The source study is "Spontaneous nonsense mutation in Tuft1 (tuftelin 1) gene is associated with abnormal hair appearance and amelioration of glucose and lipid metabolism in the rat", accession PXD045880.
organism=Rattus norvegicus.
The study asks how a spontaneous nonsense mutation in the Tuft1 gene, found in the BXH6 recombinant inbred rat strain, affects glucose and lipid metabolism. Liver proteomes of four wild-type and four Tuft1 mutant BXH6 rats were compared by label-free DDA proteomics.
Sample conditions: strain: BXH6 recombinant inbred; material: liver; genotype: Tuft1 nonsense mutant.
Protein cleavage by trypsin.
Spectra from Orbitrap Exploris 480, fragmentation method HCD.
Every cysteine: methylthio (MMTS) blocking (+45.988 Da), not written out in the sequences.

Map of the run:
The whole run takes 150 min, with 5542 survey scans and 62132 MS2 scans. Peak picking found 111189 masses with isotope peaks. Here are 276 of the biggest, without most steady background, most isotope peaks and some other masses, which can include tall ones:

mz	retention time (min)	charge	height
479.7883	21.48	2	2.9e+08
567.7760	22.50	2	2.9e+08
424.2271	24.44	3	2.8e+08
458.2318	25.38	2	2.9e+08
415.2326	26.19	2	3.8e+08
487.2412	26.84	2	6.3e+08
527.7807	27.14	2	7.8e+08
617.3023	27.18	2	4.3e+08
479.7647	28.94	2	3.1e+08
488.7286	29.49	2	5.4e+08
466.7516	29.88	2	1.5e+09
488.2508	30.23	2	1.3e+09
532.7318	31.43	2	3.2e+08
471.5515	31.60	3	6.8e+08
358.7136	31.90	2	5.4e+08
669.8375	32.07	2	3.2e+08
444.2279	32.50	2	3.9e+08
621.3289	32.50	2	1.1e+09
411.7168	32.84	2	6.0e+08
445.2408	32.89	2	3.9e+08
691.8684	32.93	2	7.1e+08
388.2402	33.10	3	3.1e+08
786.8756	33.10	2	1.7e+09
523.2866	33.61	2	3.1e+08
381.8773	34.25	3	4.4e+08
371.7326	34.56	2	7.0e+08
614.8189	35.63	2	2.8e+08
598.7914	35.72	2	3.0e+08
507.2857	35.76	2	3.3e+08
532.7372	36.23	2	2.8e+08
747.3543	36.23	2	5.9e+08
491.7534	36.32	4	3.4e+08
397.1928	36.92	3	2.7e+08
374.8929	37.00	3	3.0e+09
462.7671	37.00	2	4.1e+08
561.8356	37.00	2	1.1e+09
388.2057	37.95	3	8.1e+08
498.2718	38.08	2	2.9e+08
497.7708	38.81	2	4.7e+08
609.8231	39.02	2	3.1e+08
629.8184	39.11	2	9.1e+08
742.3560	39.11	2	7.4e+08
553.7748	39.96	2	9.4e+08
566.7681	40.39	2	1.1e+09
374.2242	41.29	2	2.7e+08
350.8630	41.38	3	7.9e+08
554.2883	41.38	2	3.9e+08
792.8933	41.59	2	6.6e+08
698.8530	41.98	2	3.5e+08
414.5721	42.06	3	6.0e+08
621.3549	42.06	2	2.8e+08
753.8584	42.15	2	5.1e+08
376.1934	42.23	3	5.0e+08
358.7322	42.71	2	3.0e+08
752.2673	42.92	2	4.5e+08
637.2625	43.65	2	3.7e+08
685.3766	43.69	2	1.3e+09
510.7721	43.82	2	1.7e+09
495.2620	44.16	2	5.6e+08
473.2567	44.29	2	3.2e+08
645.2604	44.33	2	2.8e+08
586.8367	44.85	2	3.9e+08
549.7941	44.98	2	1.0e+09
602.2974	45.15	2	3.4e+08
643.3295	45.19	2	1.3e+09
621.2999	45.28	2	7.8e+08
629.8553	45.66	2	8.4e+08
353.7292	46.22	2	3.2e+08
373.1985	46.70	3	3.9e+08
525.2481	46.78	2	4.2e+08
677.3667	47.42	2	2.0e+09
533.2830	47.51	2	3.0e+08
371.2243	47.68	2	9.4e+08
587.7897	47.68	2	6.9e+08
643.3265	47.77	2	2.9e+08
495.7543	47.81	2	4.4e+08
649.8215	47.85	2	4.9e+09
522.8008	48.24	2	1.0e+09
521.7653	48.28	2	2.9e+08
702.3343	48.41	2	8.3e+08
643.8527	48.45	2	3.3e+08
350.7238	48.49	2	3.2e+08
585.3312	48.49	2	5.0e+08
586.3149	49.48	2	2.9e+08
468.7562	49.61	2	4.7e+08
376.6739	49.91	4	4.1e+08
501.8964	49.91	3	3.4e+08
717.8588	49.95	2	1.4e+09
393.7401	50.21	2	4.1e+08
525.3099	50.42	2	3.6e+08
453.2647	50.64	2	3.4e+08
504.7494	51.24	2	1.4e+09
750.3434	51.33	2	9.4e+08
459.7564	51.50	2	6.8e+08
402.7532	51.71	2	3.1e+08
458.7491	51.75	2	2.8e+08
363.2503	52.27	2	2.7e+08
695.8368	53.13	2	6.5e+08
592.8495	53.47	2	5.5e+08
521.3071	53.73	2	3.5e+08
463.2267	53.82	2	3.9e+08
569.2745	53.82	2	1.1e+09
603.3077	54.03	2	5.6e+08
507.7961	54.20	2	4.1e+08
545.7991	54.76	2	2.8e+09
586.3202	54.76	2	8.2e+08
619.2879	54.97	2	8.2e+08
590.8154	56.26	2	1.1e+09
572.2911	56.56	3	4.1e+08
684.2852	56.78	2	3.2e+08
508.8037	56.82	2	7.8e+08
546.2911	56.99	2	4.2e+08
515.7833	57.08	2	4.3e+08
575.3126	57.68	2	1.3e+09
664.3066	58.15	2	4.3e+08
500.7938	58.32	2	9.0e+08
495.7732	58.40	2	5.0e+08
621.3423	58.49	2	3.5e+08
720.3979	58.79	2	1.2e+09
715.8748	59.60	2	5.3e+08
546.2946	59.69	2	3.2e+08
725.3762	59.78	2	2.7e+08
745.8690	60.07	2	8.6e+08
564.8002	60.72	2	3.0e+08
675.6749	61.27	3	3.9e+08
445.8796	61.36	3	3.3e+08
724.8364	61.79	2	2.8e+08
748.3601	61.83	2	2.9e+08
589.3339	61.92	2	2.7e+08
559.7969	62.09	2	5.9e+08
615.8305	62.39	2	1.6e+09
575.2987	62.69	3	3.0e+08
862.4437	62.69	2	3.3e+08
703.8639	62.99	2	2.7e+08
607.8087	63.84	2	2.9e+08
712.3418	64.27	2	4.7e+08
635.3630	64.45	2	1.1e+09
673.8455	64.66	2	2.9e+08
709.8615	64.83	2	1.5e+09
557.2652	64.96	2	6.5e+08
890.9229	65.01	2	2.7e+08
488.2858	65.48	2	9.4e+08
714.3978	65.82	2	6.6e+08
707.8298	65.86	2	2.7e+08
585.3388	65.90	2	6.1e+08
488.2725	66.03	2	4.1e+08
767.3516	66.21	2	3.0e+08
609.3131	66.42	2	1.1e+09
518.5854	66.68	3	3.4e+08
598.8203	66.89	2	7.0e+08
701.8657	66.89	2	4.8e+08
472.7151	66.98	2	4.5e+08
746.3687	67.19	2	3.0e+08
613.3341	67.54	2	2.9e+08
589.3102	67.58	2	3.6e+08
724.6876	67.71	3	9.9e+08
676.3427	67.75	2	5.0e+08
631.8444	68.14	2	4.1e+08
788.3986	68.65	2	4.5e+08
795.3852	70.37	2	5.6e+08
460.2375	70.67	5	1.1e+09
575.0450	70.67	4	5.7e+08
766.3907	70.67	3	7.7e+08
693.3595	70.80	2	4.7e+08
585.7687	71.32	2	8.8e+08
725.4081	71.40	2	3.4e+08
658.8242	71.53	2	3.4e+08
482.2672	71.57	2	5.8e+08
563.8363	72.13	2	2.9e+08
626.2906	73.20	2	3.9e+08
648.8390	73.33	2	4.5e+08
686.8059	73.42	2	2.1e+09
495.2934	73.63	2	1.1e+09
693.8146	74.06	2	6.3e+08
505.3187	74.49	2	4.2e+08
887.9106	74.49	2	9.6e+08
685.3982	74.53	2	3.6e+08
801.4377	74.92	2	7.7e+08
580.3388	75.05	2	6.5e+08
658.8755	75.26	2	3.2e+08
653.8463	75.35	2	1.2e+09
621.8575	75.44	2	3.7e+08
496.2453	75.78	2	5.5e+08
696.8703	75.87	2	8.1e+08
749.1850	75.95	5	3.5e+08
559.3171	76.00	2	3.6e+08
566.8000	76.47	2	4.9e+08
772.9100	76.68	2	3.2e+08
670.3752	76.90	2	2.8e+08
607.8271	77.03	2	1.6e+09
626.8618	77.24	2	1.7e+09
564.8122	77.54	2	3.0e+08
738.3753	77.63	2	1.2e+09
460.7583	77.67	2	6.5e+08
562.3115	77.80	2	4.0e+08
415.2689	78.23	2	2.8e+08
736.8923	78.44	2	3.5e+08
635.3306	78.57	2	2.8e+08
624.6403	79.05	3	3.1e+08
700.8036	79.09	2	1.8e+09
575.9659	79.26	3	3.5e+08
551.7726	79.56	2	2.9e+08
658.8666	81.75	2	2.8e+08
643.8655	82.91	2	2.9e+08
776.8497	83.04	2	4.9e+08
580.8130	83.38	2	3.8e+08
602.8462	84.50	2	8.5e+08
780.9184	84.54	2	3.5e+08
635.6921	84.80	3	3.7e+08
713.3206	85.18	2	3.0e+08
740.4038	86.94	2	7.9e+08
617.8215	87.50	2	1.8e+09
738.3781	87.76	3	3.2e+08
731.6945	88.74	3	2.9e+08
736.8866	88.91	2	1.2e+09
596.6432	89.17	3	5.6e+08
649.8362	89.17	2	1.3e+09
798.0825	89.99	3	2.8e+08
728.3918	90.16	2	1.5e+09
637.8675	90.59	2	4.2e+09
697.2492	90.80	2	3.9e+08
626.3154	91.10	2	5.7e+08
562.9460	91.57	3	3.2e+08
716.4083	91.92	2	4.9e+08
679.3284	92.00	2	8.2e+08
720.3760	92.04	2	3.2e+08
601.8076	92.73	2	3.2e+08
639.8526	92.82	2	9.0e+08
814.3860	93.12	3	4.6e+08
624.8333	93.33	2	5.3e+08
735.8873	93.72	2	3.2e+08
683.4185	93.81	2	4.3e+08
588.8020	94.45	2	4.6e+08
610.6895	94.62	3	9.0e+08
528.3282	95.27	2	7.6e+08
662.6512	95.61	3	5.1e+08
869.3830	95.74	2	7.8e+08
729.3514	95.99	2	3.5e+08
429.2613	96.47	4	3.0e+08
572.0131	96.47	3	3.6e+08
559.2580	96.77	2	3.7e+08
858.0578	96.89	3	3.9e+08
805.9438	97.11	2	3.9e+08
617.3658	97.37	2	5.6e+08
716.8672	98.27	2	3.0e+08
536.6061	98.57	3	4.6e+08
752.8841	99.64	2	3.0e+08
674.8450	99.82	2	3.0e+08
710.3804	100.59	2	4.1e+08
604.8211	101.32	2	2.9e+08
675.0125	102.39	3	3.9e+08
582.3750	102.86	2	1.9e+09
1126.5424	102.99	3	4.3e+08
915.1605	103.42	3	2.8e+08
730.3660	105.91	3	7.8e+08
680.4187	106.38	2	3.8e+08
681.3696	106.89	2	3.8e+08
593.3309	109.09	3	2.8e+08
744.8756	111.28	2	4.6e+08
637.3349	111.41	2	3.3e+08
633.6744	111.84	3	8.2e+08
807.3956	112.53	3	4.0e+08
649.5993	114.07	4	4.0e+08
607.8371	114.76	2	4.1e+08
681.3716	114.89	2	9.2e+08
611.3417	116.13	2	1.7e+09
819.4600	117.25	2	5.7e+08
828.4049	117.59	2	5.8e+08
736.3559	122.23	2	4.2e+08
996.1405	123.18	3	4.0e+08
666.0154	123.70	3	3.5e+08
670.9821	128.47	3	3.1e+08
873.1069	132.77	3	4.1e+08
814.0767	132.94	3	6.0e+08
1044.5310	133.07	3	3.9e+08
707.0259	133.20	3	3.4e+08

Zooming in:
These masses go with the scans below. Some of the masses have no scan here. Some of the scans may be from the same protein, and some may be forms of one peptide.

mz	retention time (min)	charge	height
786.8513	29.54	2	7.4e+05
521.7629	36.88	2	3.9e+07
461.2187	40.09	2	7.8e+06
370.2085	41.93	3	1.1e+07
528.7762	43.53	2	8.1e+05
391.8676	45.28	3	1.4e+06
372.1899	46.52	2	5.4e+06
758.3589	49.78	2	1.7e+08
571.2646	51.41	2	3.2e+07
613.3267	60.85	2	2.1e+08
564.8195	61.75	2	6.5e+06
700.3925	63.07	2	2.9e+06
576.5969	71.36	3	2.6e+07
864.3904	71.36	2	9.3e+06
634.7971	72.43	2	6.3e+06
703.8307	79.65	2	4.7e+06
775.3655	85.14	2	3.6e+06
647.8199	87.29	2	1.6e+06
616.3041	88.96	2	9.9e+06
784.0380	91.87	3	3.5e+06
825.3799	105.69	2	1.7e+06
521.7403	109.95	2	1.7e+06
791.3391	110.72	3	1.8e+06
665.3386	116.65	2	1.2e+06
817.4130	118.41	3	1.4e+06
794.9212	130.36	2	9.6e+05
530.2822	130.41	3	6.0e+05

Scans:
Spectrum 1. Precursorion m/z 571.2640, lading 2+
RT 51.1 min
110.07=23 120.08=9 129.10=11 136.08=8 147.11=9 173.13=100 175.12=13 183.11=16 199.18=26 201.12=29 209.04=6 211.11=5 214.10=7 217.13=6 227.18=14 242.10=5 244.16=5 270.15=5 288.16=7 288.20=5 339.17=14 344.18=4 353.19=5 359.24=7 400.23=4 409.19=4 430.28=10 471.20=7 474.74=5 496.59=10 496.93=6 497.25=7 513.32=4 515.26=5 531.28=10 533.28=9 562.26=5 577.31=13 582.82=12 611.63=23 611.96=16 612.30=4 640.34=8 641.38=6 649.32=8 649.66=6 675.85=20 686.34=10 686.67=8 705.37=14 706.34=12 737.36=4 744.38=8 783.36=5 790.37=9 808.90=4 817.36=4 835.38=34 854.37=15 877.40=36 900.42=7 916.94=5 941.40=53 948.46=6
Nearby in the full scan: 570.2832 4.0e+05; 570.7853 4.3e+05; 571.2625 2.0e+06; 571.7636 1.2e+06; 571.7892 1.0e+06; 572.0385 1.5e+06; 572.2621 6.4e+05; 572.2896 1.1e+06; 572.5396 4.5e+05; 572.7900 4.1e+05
Assigned peaks: y(1) +R 175.12 | y(2) +L 288.20 | y(3) +A 359.24 | y(4) +A 430.28 | y(5) +M(ox) 577.31 | y(6) +Q 705.37 | y(6)^2+ 353.19 | y(7) +C 854.37 | y(8) +S 941.40 | y(8)^2+ 471.20 | b(2) +SL 201.12 | b(3) +S 288.16 | y(7)-CH4SO 790.37 | y(8)-CH4SO 877.40 | b(2)-H2O 183.11 | b(3)-H2O 270.15 | a(2) 173.13 | p-H2O^2+ 562.26
Candidates:
1) SLSCQM(ox)AALR, probability 99%
From: Asialoglycoprotein receptor 1 (Asgr1, P02706)

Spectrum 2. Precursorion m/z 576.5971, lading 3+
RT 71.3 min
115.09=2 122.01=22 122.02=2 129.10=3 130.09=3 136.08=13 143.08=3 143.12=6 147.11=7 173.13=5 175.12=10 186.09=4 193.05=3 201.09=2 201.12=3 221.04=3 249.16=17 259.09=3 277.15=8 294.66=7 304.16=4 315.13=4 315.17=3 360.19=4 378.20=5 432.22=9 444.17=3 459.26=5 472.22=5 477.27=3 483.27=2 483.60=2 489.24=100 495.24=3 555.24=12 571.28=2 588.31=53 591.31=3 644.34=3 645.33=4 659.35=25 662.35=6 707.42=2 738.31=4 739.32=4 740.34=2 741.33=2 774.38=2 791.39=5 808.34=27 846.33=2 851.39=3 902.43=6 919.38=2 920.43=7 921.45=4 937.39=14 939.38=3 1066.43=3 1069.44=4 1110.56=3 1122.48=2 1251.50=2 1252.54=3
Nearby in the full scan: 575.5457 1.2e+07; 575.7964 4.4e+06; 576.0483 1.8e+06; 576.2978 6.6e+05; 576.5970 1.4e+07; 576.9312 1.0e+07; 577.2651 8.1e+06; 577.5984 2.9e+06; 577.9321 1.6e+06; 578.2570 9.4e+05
Assigned peaks: y(1) +R 175.12 | y(2) +E 304.16 | y(3) +Q 432.22 | y(4) +G 489.24 | y(5) +V 588.31 | y(5)^2+ 294.66 | y(6) +A 659.35 | y(7) +C 808.34 | y(8) +E 937.39 | y(9) +E 1066.43 | y(11) +NA 1251.50 | b(2) +LY 277.15 | b(3) +T 378.20 | b(4) +V 477.27 | b(5) +N 591.31 | b(6) +A 662.35 | b(7) +E 791.39 | b(9) +EC 1069.44 | y(4)-NH3 472.22 | y(5)-NH3 571.28 | y(8)-H2O 919.38 | b(3)-H2O 360.19 | b(4)-H2O 459.26 | b(6)-H2O 644.34 | b(8)-H2O 902.43 | a(2) 249.16 | internal TV-CO 173.13 | internal NA 186.09 | internal CA-CO 193.05 | internal AE 201.09 | internal TV 201.12 | internal CA 221.04 | internal EE 259.09 | internal NAE 315.13 | internal TVN 315.17 | internal NAEE 444.17 | imm(Y) 136.08
Candidates:
1) LYTVNAEECAVGQER, probability 99%
From: Enoyl-CoA delta isomerase 2 (Eci3, A0A0G2K277)

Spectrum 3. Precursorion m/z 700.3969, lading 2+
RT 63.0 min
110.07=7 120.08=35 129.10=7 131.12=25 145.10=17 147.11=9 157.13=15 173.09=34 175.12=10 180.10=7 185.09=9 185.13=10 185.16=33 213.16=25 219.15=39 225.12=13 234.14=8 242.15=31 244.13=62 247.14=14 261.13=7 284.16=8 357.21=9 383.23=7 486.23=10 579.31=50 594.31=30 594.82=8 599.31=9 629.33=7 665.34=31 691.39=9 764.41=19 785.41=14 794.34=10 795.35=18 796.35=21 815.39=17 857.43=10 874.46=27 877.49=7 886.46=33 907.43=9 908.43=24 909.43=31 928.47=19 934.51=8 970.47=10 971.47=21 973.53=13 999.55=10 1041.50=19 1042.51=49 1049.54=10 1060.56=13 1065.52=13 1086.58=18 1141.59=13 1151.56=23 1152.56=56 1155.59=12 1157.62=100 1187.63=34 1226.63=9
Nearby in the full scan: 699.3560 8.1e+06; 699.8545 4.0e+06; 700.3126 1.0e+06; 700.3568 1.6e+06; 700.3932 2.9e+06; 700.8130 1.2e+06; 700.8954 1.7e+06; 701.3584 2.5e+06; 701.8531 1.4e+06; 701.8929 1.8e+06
Assigned peaks: y(1) +K 147.11 | y(2) +S 234.14 | y(4) +HD 486.23 | y(5) +L 599.31 | y(7) +SV 785.41 | y(8) +T 886.46 | y(9) +L 999.55 | y(10) +S 1086.58 | y(11) +T 1187.63 | b(2) +VL 213.16 | y(1)-H2O 129.10 | b(4)-H2O 383.23 | a(2) 185.16 | p-H2O^2+ 691.39 | imm(H) 110.07
Candidates:
1) VLTSLTSVLHDSK, probability 99%
From: Cytochrome P450 2C7 (Cyp2c7, P05179) (or a close relative)
Probable second peptide in the scan: TAAIANSMNYLTK/2 at m/z 699.36, with b(2) 173.09 | b(3) 244.13 | b(4) 357.21 | b(7) 629.33 | y(8) 970.47 | y(9) 1041.50

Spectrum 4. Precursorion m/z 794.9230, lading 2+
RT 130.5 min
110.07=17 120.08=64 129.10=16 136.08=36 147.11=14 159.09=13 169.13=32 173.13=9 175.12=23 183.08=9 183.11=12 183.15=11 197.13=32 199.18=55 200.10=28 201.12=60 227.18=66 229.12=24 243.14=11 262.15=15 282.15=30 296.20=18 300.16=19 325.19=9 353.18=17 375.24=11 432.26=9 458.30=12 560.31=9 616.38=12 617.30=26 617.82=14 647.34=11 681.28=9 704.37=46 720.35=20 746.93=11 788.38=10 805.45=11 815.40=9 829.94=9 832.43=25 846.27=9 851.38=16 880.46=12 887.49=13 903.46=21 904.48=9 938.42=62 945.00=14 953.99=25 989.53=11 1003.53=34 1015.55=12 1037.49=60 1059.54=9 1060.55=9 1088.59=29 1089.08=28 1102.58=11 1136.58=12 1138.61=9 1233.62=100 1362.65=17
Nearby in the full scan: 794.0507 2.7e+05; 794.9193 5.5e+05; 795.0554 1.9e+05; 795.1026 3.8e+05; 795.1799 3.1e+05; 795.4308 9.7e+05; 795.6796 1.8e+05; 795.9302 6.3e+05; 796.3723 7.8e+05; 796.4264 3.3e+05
Assigned peaks: y(1) +R 175.12 | y(5) 720.35 | y(6) +M 851.38 | y(7) +S 938.42 | y(8) +V 1037.49 | y(9) +V 1136.58 | y(10) +P 1233.62 | y(10)^2+ 617.30 | y(11) +E 1362.65 | b(2) +LL 227.18 | a(2) 199.18 | internal PVV 296.20 | imm(W) 159.09
Candidates:
1) LLEPVVSMWDMLR, probability 90%
From: Vacuolar protein sorting 4 homolog B (Vps4b, A0ABK0L781)

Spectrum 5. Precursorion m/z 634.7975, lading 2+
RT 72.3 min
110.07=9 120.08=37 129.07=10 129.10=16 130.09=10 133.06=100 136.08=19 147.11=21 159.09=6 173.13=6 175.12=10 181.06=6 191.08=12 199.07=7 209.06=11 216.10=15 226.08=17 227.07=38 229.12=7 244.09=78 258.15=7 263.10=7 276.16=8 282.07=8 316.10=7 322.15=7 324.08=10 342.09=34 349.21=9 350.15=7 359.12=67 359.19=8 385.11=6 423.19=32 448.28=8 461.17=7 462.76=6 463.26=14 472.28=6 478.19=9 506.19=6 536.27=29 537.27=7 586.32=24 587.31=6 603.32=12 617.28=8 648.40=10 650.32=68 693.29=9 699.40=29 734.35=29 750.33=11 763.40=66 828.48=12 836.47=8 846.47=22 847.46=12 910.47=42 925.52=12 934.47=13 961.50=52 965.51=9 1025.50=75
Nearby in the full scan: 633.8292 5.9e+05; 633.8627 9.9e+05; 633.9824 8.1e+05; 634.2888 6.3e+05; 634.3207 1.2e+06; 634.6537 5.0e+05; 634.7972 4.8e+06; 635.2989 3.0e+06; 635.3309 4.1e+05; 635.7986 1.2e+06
Assigned peaks: y(1) +K 147.11 | y(2) +E 276.16 | y(3) +M(ox) 423.19 | y(4) +L 536.27 | y(5) +N 650.32 | y(6) +L 763.40 | y(7) +F 910.47 | y(8) +D 1025.50 | b(2) +DQ 244.09 | b(3) +D 359.12 | b(4) +F 506.19 | y(1)-H2O 129.10 | y(1)-NH3 130.09 | y(2)-H2O 258.15 | y(3)-CH4SO 359.19 | y(5)-CH4SO 586.32 | y(6)-CH4SO 699.40 | y(7)-CH4SO 846.47 | y(8)-CH4SO 961.50 | b(2)-H2O 226.08 | b(2)-NH3 227.07 | b(3)-NH3 342.09 | a(2) 216.10 | a(4) 478.19 | internal DF 263.10 | imm(F) 120.08
Candidates:
1) DQDFLNLM(ox)EK, probability 99%
From: Cytochrome P450 2C6 (Cyp2c6, P05178)

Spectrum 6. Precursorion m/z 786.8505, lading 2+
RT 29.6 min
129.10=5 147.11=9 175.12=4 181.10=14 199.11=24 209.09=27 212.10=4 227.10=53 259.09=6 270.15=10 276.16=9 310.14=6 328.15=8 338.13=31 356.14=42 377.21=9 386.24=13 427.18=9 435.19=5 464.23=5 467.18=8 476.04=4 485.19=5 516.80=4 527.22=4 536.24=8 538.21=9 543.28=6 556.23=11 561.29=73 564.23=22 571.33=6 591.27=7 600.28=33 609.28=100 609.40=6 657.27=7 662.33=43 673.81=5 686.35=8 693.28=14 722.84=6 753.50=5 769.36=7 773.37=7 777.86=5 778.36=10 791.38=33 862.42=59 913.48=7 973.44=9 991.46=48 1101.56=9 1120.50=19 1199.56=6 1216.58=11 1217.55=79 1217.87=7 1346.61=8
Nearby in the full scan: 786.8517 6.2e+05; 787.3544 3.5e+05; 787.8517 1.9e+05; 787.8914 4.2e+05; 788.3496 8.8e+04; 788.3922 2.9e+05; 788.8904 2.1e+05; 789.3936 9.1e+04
Assigned peaks: y(1) +K 147.11 | y(2) +E 276.16 | y(3) +T 377.21 | y(4) +S 464.23 | y(5) +P 561.29 | y(6) +T 662.33 | y(7) +E 791.38 | y(8) +A 862.42 | y(9) +E 991.46 | y(10) +E 1120.50 | y(11) +P 1217.55 | y(11)^2+ 609.28 | y(12) +E 1346.61 | y(12)^2+ 673.81 | b(2) +EP 227.10 | b(3) +E 356.14 | y(1)-H2O 129.10 | y(5)-H2O 543.28 | y(7)-H2O 773.37 | y(9)-H2O 973.44 | y(11)-H2O 1199.56 | y(11)-H2O^2+ 600.28 | b(2)-H2O 209.09 | b(3)-H2O 338.13 | b(4)-H2O 435.19 | b(5)-H2O 564.23 | b(6)-H2O 693.28 | a(2) 199.11 | a(3) 328.15 | internal EE 259.09 | internal PEEA 427.18 | internal PEEAE 556.23 | internal PEEAET 657.27
Candidates:
1) EPEPEEAETPSTEK, probability 99%
From: m7GpppX diphosphatase (Dcps, A0A8J8XPQ6)

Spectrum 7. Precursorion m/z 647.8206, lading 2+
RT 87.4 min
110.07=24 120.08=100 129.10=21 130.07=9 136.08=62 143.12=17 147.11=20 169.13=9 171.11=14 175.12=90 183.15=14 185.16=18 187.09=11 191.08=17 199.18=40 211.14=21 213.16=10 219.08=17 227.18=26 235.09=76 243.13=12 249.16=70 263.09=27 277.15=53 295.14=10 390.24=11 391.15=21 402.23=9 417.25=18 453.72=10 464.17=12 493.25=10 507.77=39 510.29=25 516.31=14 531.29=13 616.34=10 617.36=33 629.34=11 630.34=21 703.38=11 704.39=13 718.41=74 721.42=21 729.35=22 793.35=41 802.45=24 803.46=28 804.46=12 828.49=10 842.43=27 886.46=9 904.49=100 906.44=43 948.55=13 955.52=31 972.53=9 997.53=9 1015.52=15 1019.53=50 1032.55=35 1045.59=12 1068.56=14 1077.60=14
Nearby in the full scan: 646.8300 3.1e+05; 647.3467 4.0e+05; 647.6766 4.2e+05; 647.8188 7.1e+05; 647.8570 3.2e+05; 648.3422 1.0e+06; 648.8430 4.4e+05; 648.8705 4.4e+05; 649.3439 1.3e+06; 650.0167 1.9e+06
Assigned peaks: y(1) +R 175.12 | y(3) +IE 417.25 | y(4) +V 516.31 | y(5) +T 617.36 | y(6) +T 718.41 | y(7) +W 904.49 | y(8) +Q 1032.55 | b(2) +CL 263.09 | b(3) +Q 391.15 | y(8)-NH3 1015.52 | y(8)-H2O^2+ 507.77 | a(2) 235.09
Candidates:
1) CLQWTTVIER, probability 99%
From: RAC-beta serine/threonine-protein kinase (Akt2, P47197) (or a close relative)

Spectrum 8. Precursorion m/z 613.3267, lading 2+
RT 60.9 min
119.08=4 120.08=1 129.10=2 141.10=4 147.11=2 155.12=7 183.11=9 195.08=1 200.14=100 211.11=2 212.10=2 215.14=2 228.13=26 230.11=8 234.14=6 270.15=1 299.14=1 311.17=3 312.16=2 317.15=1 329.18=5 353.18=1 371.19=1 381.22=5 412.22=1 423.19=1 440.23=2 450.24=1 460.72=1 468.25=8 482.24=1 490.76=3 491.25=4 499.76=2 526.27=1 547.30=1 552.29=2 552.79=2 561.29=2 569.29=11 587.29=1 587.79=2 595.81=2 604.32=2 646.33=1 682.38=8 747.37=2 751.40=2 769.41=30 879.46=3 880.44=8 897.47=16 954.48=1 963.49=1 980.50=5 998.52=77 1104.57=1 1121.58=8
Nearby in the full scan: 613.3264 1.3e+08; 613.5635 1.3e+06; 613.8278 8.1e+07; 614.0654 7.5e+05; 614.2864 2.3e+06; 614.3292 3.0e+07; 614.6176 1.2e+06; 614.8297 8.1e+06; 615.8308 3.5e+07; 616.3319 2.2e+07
Assigned peaks: y(1) +K 147.11 | y(2) +S 234.14 | y(3) +F 381.22 | y(4) +S 468.25 | y(5) +T 569.29 | y(6) +L 682.38 | y(7) +S 769.41 | y(8) +Q 897.47 | y(9) +T 998.52 | y(9)^2+ 499.76 | b(2) +NI 228.13 | b(3) +T 329.18 | y(1)-H2O 129.10 | y(4)-H2O 450.24 | y(7)-H2O 751.40 | y(8)-H2O 879.46 | y(8)-NH3 880.44 | y(8)-H2O^2+ 440.23 | y(9)-H2O 980.50 | y(9)-H2O^2+ 490.76 | y(9)-NH3^2+ 491.25 | y(10)-H2O^2+ 547.30 | b(2)-NH3 211.11 | b(3)-H2O 311.17 | b(3)-NH3 312.16 | b(5)-H2O 526.27 | a(2) 200.14 | p-H2O^2+ 604.32 | internal TQ-H2O 212.10 | internal IT 215.14 | internal TQ 230.11 | internal TQS-H2O 299.14 | internal TQS 317.15 | internal TSFS 423.19 | imm(F) 120.08
Candidates:
1) NITQSLTSFSK, probability 99%
From: Cytochrome P450 2C6 (Cyp2c6, P05178)

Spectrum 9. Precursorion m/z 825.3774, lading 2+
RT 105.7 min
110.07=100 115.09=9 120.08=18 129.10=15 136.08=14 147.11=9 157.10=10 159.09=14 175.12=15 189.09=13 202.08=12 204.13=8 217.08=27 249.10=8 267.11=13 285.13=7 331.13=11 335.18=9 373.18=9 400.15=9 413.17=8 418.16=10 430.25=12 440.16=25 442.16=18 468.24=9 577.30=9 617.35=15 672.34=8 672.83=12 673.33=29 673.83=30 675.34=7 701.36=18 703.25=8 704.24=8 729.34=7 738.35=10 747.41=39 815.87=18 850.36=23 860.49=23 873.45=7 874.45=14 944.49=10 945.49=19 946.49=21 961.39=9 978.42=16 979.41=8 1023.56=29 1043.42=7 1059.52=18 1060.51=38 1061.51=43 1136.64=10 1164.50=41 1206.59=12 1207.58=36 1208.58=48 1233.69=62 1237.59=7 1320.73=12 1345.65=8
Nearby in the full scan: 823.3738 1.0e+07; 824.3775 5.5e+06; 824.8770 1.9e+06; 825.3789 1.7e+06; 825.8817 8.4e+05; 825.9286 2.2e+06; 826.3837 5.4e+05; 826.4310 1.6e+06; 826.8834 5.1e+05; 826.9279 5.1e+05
Assigned peaks: y(1) +K 147.11 | y(3) +PW 430.25 | y(6) +PSS 701.36 | y(7) +C 850.36 | y(8) +Q 978.42 | y(9) +W 1164.50 | b(2) +GV 157.10 | b(4) +DT 373.18 | b(6) +LW 672.34 | y(8)-NH3 961.39 | b(5)-H2O 468.24 | a(2) 129.10 | imm(W) 159.09
Candidates:
1) GVDTLWQCPSSPWK, probability 99%
From: Scavenger receptor cysteine-rich type 1 protein M130 (Cd163, A0A0G2JVY2)
Probable second peptide in the scan: SENSPLYIGILEMGK/2 at m/z 825.93, with y(2) 204.13 | b(2) 217.08 | b(3) 331.13 | y(3) 335.18 | b(4) 418.16 | y(5) 577.30 | y(7) 747.41 | y(8) 860.49 | y(9) 1023.56 | y(10) 1136.64 | y(11) 1233.69 | y(12) 1320.73

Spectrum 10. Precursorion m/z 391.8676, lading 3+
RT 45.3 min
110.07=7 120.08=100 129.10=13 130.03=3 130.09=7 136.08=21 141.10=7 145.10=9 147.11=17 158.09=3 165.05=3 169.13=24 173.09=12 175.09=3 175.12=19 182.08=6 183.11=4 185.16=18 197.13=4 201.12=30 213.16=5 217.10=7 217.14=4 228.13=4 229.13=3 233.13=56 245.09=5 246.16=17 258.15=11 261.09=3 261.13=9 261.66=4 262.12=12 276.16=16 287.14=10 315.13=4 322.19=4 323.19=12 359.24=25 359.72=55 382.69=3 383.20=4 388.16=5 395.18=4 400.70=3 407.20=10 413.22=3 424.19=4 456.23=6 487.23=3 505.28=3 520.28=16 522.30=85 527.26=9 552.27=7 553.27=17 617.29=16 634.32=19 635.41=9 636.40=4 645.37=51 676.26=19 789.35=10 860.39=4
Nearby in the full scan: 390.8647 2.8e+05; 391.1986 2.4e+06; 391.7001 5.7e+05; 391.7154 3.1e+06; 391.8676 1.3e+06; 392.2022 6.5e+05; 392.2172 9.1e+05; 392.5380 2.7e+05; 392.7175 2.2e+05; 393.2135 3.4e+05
Assigned peaks: y(1) +R 175.12 | y(4) +SGH 456.23 | y(5) +A 527.26 | y(6) +C 676.26 | y(7) +L 789.35 | y(7)^2+ 395.18 | y(8) +A 860.39 | b(2) +LV 213.16 | y(1)-NH3 158.09 | a(2) 185.16 | imm(H) 110.07
Candidates:
1) LVTALCASGHR, probability 90%
From: dTMP kinase (Dtymk, A0ABK0L3Q7)

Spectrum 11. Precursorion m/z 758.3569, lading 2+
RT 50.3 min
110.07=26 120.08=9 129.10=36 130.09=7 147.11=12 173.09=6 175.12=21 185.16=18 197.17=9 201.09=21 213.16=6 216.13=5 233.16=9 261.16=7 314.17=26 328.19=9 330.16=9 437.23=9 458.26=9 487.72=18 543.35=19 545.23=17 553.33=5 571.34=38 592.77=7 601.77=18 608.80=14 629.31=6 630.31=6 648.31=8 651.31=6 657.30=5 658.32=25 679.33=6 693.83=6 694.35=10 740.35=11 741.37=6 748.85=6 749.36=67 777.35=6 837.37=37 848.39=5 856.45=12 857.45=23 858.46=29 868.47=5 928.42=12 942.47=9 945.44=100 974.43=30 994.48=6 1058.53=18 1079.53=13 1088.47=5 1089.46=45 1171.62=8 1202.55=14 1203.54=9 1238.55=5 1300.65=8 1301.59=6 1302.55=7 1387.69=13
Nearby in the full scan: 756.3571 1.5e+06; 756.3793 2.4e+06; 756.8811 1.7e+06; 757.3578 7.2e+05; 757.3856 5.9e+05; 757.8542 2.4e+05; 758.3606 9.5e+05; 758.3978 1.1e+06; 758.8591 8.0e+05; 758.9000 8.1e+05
Assigned peaks: y(1) +R 175.12 | y(5) 651.31 | y(7) +GE 837.37 | y(8) +H 974.43 | y(8)^2+ 487.72 | y(9) +D 1089.46 | y(9)^2+ 545.23 | y(10) +I 1202.55 | y(10)^2+ 601.77 | y(11)^2+ +L 658.32 | y(12)^2+ +A 693.83 | b(2) +EA 201.09 | b(3) +L 314.17 | y(10)-H2O^2+ 592.77 | a(2) 173.09 | p-H2O^2+ 749.36 | imm(H) 110.07 | imm(F) 120.08
Candidates:
1) EALIDHGEEFAER, probability 99%
From: Cytochrome P450 2C6 (Cyp2c6, P05178)
Probable second peptide in the scan: KSELLPAEWNSNK/2 at m/z 758.40, with y(1) 147.11 | b(2) 216.13 | y(2) 261.16 | b(4) 458.26 | b(5) 571.34 | y(5) 648.31 | y(6) 777.35 | y(7) 848.39 | y(8) 945.44 | y(9) 1058.53 | y(11) 1300.65 | y(12) 1387.69

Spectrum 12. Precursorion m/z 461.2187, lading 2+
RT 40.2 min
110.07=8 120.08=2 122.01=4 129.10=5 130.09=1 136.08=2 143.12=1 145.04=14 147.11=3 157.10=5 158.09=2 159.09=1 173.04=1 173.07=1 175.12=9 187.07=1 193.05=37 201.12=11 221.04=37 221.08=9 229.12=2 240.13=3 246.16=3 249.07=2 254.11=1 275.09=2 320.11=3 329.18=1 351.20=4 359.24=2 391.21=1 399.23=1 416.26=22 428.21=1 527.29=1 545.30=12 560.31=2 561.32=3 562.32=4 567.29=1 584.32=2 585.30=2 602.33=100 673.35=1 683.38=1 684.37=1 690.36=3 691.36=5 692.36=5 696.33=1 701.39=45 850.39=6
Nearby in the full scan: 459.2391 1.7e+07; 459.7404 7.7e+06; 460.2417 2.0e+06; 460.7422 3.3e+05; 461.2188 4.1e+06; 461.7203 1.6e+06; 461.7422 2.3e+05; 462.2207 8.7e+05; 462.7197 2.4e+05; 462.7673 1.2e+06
Assigned peaks: y(1) +R 175.12 | y(2) +A 246.16 | y(3) +L 359.24 | y(4) +G 416.26 | y(5) +E 545.30 | y(6) +G 602.33 | y(7) +V 701.39 | y(7)^2+ 351.20 | y(8) +C 850.39 | b(2) +AC 221.04 | b(3) +V 320.11 | y(1)-NH3 158.09 | y(4)-NH3 399.23 | y(5)-H2O 527.29 | y(6)-NH3 585.30 | y(7)-H2O 683.38 | y(7)-NH3 684.37 | a(2) 193.05 | internal VG-CO 129.10 | internal VG 157.10 | internal GE 187.07 | internal CV-CO 221.08 | internal CV 249.07
Candidates:
1) ACVGEGLAR, probability 99%
From: Cytochrome P450 2C7 (Cyp2c7, P05179)

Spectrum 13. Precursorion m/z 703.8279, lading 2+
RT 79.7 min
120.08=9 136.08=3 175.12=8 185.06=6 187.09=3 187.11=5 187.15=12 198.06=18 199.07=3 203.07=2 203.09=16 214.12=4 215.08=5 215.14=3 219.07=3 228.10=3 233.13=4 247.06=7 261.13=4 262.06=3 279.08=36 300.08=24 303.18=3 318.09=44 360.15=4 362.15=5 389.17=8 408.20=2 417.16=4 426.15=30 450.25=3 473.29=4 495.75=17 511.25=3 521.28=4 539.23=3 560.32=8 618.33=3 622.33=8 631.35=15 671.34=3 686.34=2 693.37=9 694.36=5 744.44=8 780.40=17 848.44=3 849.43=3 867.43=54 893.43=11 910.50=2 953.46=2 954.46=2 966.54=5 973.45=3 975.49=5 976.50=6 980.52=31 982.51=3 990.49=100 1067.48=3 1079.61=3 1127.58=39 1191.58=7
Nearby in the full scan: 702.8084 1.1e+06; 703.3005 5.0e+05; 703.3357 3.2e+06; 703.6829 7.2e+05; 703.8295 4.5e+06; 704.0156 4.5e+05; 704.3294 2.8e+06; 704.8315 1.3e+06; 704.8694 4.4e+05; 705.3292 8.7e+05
Assigned peaks: y(4) 473.29 | y(5) +S 560.32 | y(6) +A 631.35 | y(7) +I 744.44 | y(8) +C 893.43 | y(9) +P 990.49 | y(9)^2+ 495.75 | b(2) +DS 203.07 | b(3) +D 318.09 | b(4) +V 417.16 | y(9)-NH3 973.45 | b(3)-H2O 300.08 | a(4) 389.17
Candidates:
1) DSDVPCIASGQLR, probability 99%
From: Scavenger receptor cysteine-rich type 1 protein M130 (Cd163, A0A0G2JVY2)
Probable second peptide in the scan: M(ox)MFLSSATAFQR/2 at m/z 703.33, with b(2) 279.08 | b(3) 426.15 | y(4) 521.28 | b(4) 539.23 | y(5) 622.33 | y(6) 693.37 | y(7) 780.40 | y(8) 867.43 | y(9) 980.52 | y(10) 1127.58

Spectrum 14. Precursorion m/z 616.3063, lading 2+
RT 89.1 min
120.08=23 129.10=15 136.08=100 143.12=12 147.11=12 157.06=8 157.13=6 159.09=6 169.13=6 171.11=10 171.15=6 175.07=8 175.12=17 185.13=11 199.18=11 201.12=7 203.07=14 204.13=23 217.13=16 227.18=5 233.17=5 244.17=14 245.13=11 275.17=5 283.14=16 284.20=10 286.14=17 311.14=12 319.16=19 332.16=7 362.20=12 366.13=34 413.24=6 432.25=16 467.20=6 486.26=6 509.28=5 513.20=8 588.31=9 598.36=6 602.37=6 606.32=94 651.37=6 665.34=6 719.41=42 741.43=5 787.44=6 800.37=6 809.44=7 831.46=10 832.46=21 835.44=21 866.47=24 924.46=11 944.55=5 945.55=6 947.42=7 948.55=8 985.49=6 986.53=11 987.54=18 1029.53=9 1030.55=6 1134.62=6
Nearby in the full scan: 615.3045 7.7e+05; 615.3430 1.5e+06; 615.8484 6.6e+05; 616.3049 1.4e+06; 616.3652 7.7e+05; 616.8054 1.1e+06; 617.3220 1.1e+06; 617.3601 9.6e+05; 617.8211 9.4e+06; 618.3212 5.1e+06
Assigned peaks: y(1) +K 147.11 | y(2) +G 204.13 | y(3) +A 275.17 | y(4) +S 362.20 | y(5) +F 509.28 | y(6) +P 606.32 | y(7) +L 719.41 | y(8) +F 866.47 | y(9) +Y 1029.53 | b(2) +SD 203.07 | b(3) +Y 366.13 | b(4) +F 513.20 | y(1)-H2O 129.10 | y(6)-H2O 588.31 | a(2) 175.07 | internal PF-CO 217.13 | internal PF 245.13 | internal YF-CO 283.14 | internal YF 311.14 | internal PFS 332.16 | imm(F) 120.08 | imm(Y) 136.08
Candidates:
1) SDYFLPFSAGK, probability 60%
2) SDYFIPFSAGK, probability 40%
From: Cytochrome P450 2C7 (Cyp2c7, P05179) (or a close relative)

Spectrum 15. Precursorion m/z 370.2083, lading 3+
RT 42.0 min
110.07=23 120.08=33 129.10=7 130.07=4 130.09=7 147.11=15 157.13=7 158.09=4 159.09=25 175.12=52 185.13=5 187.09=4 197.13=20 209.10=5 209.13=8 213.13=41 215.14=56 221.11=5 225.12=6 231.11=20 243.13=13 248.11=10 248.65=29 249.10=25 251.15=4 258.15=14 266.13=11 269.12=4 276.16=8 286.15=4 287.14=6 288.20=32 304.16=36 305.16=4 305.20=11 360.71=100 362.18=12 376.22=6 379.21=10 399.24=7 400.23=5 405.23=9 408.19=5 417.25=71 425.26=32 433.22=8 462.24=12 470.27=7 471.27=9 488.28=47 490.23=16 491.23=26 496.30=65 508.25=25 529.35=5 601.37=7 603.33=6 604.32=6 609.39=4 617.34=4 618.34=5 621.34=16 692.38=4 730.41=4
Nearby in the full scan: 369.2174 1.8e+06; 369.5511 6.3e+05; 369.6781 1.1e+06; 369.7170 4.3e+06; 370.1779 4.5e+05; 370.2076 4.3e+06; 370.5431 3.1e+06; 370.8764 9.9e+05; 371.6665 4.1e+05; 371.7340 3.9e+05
Assigned peaks: y(1) +R 175.12 | y(2) +E 304.16 | y(3) +L 417.25 | y(3)^2+ 209.13 | y(4) +A 488.28 | y(5) +L 601.37 | y(6) +E 730.41 | b(2) +QH 266.13 | b(3) +I 379.21 | b(4) +E 508.25 | b(5) +L 621.34 | b(6) +A 692.38 | y(1)-NH3 158.09 | y(2)-H2O 286.15 | y(2)-NH3 287.14 | y(3)-H2O 399.24 | y(4)-H2O 470.27 | b(2)-H2O 248.11 | b(2)-NH3 249.10 | b(3)-NH3 362.18 | b(4)-H2O 490.23 | b(4)-NH3 491.23 | b(5)-H2O 603.33 | b(5)-NH3 604.32 | internal LA-CO 157.13 | internal LA 185.13 | internal IE-CO 215.14 | internal IE-H2O 225.12 | internal IE 243.13 | internal HI 251.15 | imm(H) 110.07
Candidates:
1) QHIELALER, probability 99%
From: MICOS complex subunit Mic60 (Immt, Q3KR86)

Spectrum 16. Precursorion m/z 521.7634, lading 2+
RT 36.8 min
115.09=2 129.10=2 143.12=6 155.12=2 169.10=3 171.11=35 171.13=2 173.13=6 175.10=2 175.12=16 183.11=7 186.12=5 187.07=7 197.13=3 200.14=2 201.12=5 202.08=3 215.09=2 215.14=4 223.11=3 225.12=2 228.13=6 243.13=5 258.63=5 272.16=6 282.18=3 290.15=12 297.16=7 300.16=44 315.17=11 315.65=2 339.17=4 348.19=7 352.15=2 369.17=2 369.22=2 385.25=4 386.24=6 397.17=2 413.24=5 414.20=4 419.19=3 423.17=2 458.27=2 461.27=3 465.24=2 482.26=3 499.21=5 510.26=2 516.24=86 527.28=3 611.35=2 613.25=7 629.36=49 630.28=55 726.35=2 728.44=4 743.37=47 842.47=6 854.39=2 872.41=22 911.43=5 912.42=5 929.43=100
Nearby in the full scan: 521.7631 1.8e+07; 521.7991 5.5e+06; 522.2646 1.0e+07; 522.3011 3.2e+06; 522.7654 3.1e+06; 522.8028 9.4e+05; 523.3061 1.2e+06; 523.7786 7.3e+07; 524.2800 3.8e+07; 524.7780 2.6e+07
Assigned peaks: y(1) +R 175.12 | y(2) +D 290.15 | y(3) +E 419.19 | y(4) +P 516.24 | y(4)^2+ 258.63 | y(5)^2+ +N 315.65 | y(6) +L 743.37 | y(7) +E 872.41 | y(8) +G 929.43 | b(2) +IG 171.11 | b(3) +E 300.16 | b(4) +L 413.24 | b(5) +N 527.28 | y(4)-NH3 499.21 | y(5)-NH3 613.25 | y(6)-NH3 726.35 | b(5)-NH3 510.26 | a(2) 143.12 | a(3) 272.16 | a(4) 385.25 | internal GE 187.07 | internal LN-CO 200.14 | internal EL-CO 215.14 | internal EL-H2O 225.12 | internal LN 228.13 | internal EL 243.13 | internal GELN 414.20
Candidates:
1) IGELNPEDR, probability 99%
From: Sulfite oxidase, mitochondrial (Suox, Q07116)
Probable second peptide in the scan: ISNVPAISNK/2 at m/z 521.80, with b(2) 201.12 | b(3) 315.17 | y(3) 348.19 | y(4) 461.27 | y(6) 629.36 | y(8) 842.47

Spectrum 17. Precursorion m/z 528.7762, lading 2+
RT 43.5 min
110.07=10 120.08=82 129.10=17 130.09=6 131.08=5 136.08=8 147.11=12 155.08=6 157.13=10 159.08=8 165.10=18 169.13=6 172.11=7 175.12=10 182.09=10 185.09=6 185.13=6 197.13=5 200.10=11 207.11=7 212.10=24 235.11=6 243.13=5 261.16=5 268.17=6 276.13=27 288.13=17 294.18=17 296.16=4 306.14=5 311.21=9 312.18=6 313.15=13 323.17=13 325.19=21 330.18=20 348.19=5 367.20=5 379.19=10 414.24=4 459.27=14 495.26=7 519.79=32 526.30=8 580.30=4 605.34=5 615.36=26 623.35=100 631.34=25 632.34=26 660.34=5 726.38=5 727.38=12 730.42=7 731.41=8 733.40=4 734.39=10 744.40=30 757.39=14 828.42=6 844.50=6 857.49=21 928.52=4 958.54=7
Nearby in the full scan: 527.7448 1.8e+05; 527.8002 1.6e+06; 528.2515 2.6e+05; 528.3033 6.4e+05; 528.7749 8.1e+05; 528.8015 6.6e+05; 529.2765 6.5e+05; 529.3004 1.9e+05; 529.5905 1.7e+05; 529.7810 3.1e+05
Assigned peaks: y(1) +R 175.12 | y(6) 660.34 | y(7) +P 757.39 | y(7)^2+ 379.19 | b(2) +AL 185.13 | a(2) 157.13
Candidates:
1) ALDPGGELER, probability 50%
2) ISESKM(ox)AFK, probability 10%
From: Vacuolar ATPase assembly protein VMA12 (Vma12, Q5BK13), if the peptide is right

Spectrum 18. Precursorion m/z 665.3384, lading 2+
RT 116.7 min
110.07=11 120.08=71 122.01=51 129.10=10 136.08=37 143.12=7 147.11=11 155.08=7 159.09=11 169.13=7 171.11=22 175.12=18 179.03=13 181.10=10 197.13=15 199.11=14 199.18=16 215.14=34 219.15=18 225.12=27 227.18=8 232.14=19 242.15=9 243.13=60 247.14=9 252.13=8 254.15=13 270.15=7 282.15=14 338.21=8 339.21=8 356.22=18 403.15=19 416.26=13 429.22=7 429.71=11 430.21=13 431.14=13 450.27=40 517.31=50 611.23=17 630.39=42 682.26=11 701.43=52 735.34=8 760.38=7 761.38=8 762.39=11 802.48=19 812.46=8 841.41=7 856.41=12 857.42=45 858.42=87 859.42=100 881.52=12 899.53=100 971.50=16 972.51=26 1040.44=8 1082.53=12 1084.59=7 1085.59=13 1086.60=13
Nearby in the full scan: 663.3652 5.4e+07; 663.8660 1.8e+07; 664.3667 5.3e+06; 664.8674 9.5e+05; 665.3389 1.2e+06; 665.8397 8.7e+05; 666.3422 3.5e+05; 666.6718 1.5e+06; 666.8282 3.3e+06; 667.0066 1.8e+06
Assigned peaks: y(1) +R 175.12 | y(2) +G 232.14 | y(4) +AI 416.26 | y(5) +T 517.31 | y(6) +I 630.39 | y(7) +A 701.43 | y(8) +T 802.48 | y(9) +P 899.53 | y(9)^2+ 450.27 | b(2) +(pyro)-QL 225.12 | b(3) +G 282.15 | b(4) +C 431.14 | y(9)-H2O 881.52 | b(6)-H2O 611.23 | b(7)-H2O 682.26 | a(2) 197.13 | a(3) 254.15 | a(4) 403.15 | internal AIG 242.15 | internal PTA-H2O 252.13 | internal PTA 270.15
Candidates:
1) (pyro)-QLGCPTAITAIGR, probability 99%
From: Scavenger receptor cysteine-rich type 1 protein M130 (Cd163, A0A0G2JVY2)

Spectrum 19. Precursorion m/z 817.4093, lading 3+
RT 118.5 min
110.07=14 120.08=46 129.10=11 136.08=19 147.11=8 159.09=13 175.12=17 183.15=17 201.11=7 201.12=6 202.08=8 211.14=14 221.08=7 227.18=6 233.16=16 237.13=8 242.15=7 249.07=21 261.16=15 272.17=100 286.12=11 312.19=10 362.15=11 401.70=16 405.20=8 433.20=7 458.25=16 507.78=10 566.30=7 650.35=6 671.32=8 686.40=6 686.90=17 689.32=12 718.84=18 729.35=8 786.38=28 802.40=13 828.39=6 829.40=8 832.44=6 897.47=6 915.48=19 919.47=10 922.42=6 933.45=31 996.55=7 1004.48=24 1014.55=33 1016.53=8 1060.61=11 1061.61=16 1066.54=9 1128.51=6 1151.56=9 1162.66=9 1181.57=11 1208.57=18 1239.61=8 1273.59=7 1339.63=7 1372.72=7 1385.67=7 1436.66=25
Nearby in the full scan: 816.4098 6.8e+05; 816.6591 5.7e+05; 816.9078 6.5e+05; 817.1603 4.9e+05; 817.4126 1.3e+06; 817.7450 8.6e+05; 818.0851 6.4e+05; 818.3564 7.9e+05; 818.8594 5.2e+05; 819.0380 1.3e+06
Assigned peaks: y(1) +R 175.12 | y(4) +YLD 566.30 | y(5) +Y 729.35 | y(6) +G 786.38 | y(7) +F 933.45 | y(8) +A 1004.48 | y(9) +F 1151.56 | y(10) +G 1208.57 | y(12) +PM 1436.66 | y(12)^2+ 718.84 | b(5) 689.32 | b(6) +I 802.40 | b(6)^2+ 401.70 | b(7) +L 915.48 | b(7)^2+ 458.25 | b(8) +V 1014.55 | b(8)^2+ 507.78 | b(7)-H2O 897.47 | b(8)-H2O 996.55 | internal IL 227.18 | internal VH 237.13 | internal PMG 286.12 | imm(H) 110.07 | imm(F) 120.08 | imm(Y) 136.08 | imm(W) 159.09
Candidates:
1) EHWVHILVPMGFAFGYYLDR, probability 99%
From: NADH dehydrogenase [ubiquinone] 1 beta subcomplex subunit 1 (Ndufb1, P0DN35)
Probable second peptide in the scan: TCGFDFSGALEDISK/2 at m/z 818.36, with y(1) 147.11 | y(8) 832.44 | y(9) 919.47 | y(10) 1066.54 | y(11) 1181.57

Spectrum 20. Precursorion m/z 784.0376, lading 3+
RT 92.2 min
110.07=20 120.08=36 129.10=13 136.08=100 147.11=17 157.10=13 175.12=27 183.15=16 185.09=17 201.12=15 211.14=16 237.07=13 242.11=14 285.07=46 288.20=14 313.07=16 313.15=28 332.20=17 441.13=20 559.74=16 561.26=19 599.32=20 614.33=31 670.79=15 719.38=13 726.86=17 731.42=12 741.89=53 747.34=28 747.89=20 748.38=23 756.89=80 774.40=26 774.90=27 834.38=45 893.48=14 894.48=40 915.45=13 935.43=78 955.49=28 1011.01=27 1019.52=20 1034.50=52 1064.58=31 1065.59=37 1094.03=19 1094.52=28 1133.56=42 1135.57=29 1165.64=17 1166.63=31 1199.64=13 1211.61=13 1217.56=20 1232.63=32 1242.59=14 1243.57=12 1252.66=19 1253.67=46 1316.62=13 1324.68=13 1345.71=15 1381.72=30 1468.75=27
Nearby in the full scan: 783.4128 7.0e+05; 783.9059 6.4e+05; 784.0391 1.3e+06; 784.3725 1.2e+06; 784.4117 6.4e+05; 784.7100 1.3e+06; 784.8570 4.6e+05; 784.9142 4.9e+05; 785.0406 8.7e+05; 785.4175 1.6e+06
Assigned peaks: y(1) +R 175.12 | y(4) +EEQ 561.26 | y(5) +W 747.34 | y(6) +S 834.38 | y(7) +T 935.43 | y(8) +V 1034.50 | y(9) +V 1133.56 | y(10) +V 1232.63 | y(11) +L 1345.71 | y(12)^2+ +H 741.89 | y(16)^2+ 955.49 | y(17)^2+ +Q 1019.52 | y(18)^2+ +C 1094.03 | b(2) +YC 313.07 | b(3) +Q 441.13 | b(9)^2+ 559.74 | b(10) +V 1217.56 | b(11) +V 1316.62 | y(17)-NH3^2+ 1011.01 | a(2) 285.07 | internal VT 201.12 | imm(H) 110.07 | imm(Y) 136.08
Candidates:
1) YCQLENAHLVVVTSWEEQR, probability 99%
From: Asialoglycoprotein receptor 1 (Asgr1, P02706)

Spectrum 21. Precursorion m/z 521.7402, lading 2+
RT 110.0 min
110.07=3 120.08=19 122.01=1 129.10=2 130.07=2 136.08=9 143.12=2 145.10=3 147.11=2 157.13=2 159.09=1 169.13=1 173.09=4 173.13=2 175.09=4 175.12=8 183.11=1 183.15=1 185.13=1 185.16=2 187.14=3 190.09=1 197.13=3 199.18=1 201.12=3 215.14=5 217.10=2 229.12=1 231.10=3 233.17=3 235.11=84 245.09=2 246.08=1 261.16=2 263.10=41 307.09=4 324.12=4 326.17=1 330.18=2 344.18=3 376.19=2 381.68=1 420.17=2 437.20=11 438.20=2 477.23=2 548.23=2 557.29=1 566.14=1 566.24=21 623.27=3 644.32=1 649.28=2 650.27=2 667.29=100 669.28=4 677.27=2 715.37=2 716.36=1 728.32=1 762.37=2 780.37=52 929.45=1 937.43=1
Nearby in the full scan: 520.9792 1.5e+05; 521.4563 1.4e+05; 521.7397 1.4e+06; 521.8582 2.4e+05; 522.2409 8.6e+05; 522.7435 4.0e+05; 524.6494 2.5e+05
Assigned peaks: y(1) +R 175.12 | y(2) +C 324.12 | y(3) +I 437.20 | y(4) +E 566.24 | y(5) +T 667.29 | y(6) +I 780.37 | b(2) +DF 263.10 | b(3) +I 376.19 | b(4) +T 477.23 | y(2)-NH3 307.09 | y(3)-NH3 420.17 | y(4)-H2O 548.23 | y(5)-H2O 649.28 | y(5)-NH3 650.27 | y(6)-H2O 762.37 | y(6)-H2O^2+ 381.68 | b(2)-H2O 245.09 | a(2) 235.11 | internal IT-CO 187.14 | internal IT-H2O 197.13 | internal IT 215.14 | internal TE 231.10 | internal FI-CO 233.17 | internal FI 261.16 | internal ITE 344.18 | imm(F) 120.08
Candidates:
1) DFITEICR, probability 99%
From: Polyribonucleotide nucleotidyltransferase 1, mitochondrial (Pnpt1, G3V6G7)

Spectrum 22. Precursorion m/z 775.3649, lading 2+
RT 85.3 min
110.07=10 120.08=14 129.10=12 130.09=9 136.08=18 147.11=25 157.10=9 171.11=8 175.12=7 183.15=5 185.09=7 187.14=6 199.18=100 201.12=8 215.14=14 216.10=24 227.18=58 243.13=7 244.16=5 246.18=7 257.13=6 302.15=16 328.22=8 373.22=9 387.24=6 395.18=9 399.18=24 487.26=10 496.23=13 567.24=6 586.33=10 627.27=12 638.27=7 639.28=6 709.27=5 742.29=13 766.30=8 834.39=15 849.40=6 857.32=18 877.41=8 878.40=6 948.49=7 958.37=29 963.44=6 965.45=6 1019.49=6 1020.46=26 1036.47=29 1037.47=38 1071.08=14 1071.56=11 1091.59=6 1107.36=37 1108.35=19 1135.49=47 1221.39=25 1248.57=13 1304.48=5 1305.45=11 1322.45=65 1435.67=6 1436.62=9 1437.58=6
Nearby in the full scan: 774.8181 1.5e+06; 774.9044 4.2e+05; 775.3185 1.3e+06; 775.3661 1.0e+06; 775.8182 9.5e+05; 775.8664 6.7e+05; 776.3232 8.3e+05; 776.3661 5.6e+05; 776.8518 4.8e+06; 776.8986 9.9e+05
Assigned peaks: y(1) +R 175.12 | y(3) +PT 373.22 | y(4) +N 487.26 | y(5) +V 586.33 | y(7) +CV 834.39 | y(8) +E 963.44 | y(9) +G 1020.46 | y(10) +D 1135.49 | y(11) +I 1248.57 | y(13) +GM 1436.62 | b(2) +IG 171.11 | b(3) +M 302.15
Candidates:
1) IGMIDGECVVNPTR, probability 99%
From: Polyribonucleotide nucleotidyltransferase 1, mitochondrial (Pnpt1, G3V6G7)

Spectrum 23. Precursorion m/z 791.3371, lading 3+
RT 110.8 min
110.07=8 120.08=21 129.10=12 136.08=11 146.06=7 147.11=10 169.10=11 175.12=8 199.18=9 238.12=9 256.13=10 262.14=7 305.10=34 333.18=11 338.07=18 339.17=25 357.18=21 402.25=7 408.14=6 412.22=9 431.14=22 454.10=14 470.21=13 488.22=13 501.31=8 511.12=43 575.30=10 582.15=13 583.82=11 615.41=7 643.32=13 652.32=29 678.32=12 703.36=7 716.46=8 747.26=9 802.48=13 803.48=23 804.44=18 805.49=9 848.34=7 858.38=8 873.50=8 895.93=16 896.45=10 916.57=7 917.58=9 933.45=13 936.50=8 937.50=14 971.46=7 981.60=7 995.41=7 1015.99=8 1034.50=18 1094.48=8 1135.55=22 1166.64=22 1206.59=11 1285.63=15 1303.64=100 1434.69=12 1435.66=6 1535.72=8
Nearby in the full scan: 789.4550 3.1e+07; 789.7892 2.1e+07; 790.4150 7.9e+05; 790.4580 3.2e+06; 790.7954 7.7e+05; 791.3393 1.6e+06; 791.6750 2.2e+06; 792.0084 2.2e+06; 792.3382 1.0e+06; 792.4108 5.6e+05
Assigned peaks: y(1) +K 147.11 | y(2) +D 262.14 | y(3) +A 333.18 | y(5) +EI 575.30 | y(6) +Q 703.36 | y(8) +ET 933.45 | y(9) +T 1034.50 | y(10) +T 1135.55 | y(11) +A 1206.59 | y(12) +P 1303.64 | y(12)^2+ 652.32 | y(13) +M 1434.69 | y(14) +T 1535.72 | y(17)^2+ +PSA 895.93 | b(2) +(ac)-MM 305.10 | b(3) +C 454.10 | b(4) +G 511.12 | b(5) +A 582.15 | y(1)-H2O 129.10 | y(12)-H2O 1285.63 | y(12)-H2O^2+ 643.32 | a(1) 146.06 | internal AP 169.10 | internal APS-H2O 238.12 | internal APS 256.13 | internal MCG 338.07 | internal PSAT 357.18 | internal PSATM 488.22
Candidates:
1) (ac)-MMCGAPSATMPATTETQEIADK, probability 99%
From: Cystatin-B (Cstb, P01041)

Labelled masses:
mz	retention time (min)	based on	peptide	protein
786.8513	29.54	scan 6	EPEPEEAETPSTEK	Dcps
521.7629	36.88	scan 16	IGELNPEDR	Suox
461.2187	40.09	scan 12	ACVGEGLAR	Cyp2c7
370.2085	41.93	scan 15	QHIELALER	Immt
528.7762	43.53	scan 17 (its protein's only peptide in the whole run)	ALDPGGELER (uncertain)	Vma12, if the peptide is right (rests on one peptide)
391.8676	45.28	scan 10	LVTALCASGHR	Dtymk
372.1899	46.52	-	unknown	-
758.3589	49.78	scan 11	EALIDHGEEFAER	Cyp2c6
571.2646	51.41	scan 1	SLSCQM(ox)AALR	Asgr1
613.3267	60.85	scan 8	NITQSLTSFSK	Cyp2c6
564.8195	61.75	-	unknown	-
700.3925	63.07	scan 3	VLTSLTSVLHDSK	Cyp2c7 (or a close relative)
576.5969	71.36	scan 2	LYTVNAEECAVGQER	Eci3
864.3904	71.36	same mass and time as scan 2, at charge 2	LYTVNAEECAVGQER	Eci3
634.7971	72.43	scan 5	DQDFLNLM(ox)EK	Cyp2c6
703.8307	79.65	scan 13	DSDVPCIASGQLR	Cd163
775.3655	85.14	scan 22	IGMIDGECVVNPTR	Pnpt1
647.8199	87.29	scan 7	CLQWTTVIER	Akt2 (or a close relative)
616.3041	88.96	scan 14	SDYFLPFSAGK (I or L uncertain)	Cyp2c7 (or a close relative)
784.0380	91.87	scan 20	YCQLENAHLVVVTSWEEQR	Asgr1
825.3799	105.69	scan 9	GVDTLWQCPSSPWK	Cd163
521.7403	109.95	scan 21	DFITEICR	Pnpt1
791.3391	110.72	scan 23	(ac)-MMCGAPSATMPATTETQEIADK	Cstb
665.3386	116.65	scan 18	(pyro)-QLGCPTAITAIGR	Cd163
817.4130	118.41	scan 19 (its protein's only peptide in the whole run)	EHWVHILVPMGFAFGYYLDR	Ndufb1 (rests on one peptide)
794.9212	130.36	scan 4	LLEPVVSMWDMLR	Vps4b
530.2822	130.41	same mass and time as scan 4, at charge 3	LLEPVVSMWDMLR	Vps4b

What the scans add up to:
- Scans 1 and 20: 2 peptides of Asialoglycoprotein receptor 1 (Asgr1, P02706). These scans cover residues 135-144 and 180-198 of its 284 residues.
- Scans 3, 12 and 14: 3 peptides of Cytochrome P450 2C7 (Cyp2c7, P05179). These scans cover residues 387-399, 422-432 and 434-442 of its 490 residues. 2 of the peptides could also come from a close relative.
- Scans 5, 8 and 11: 3 peptides of Cytochrome P450 2C6 (Cyp2c6, P05178). These scans cover residues 49-59, 85-97 and 191-200 of its 490 residues.
- Scans 9, 13 and 18: 3 peptides of Scavenger receptor cysteine-rich type 1 protein M130 (Cd163, A0A0G2JVY2). These scans cover residues 305-317, 710-722 and 900-913 of its 1151 residues.
- Scans 21 and 22: 2 peptides of Polyribonucleotide nucleotidyltransferase 1, mitochondrial (Pnpt1, G3V6G7). These scans cover residues 193-206 and 662-669 of its 784 residues.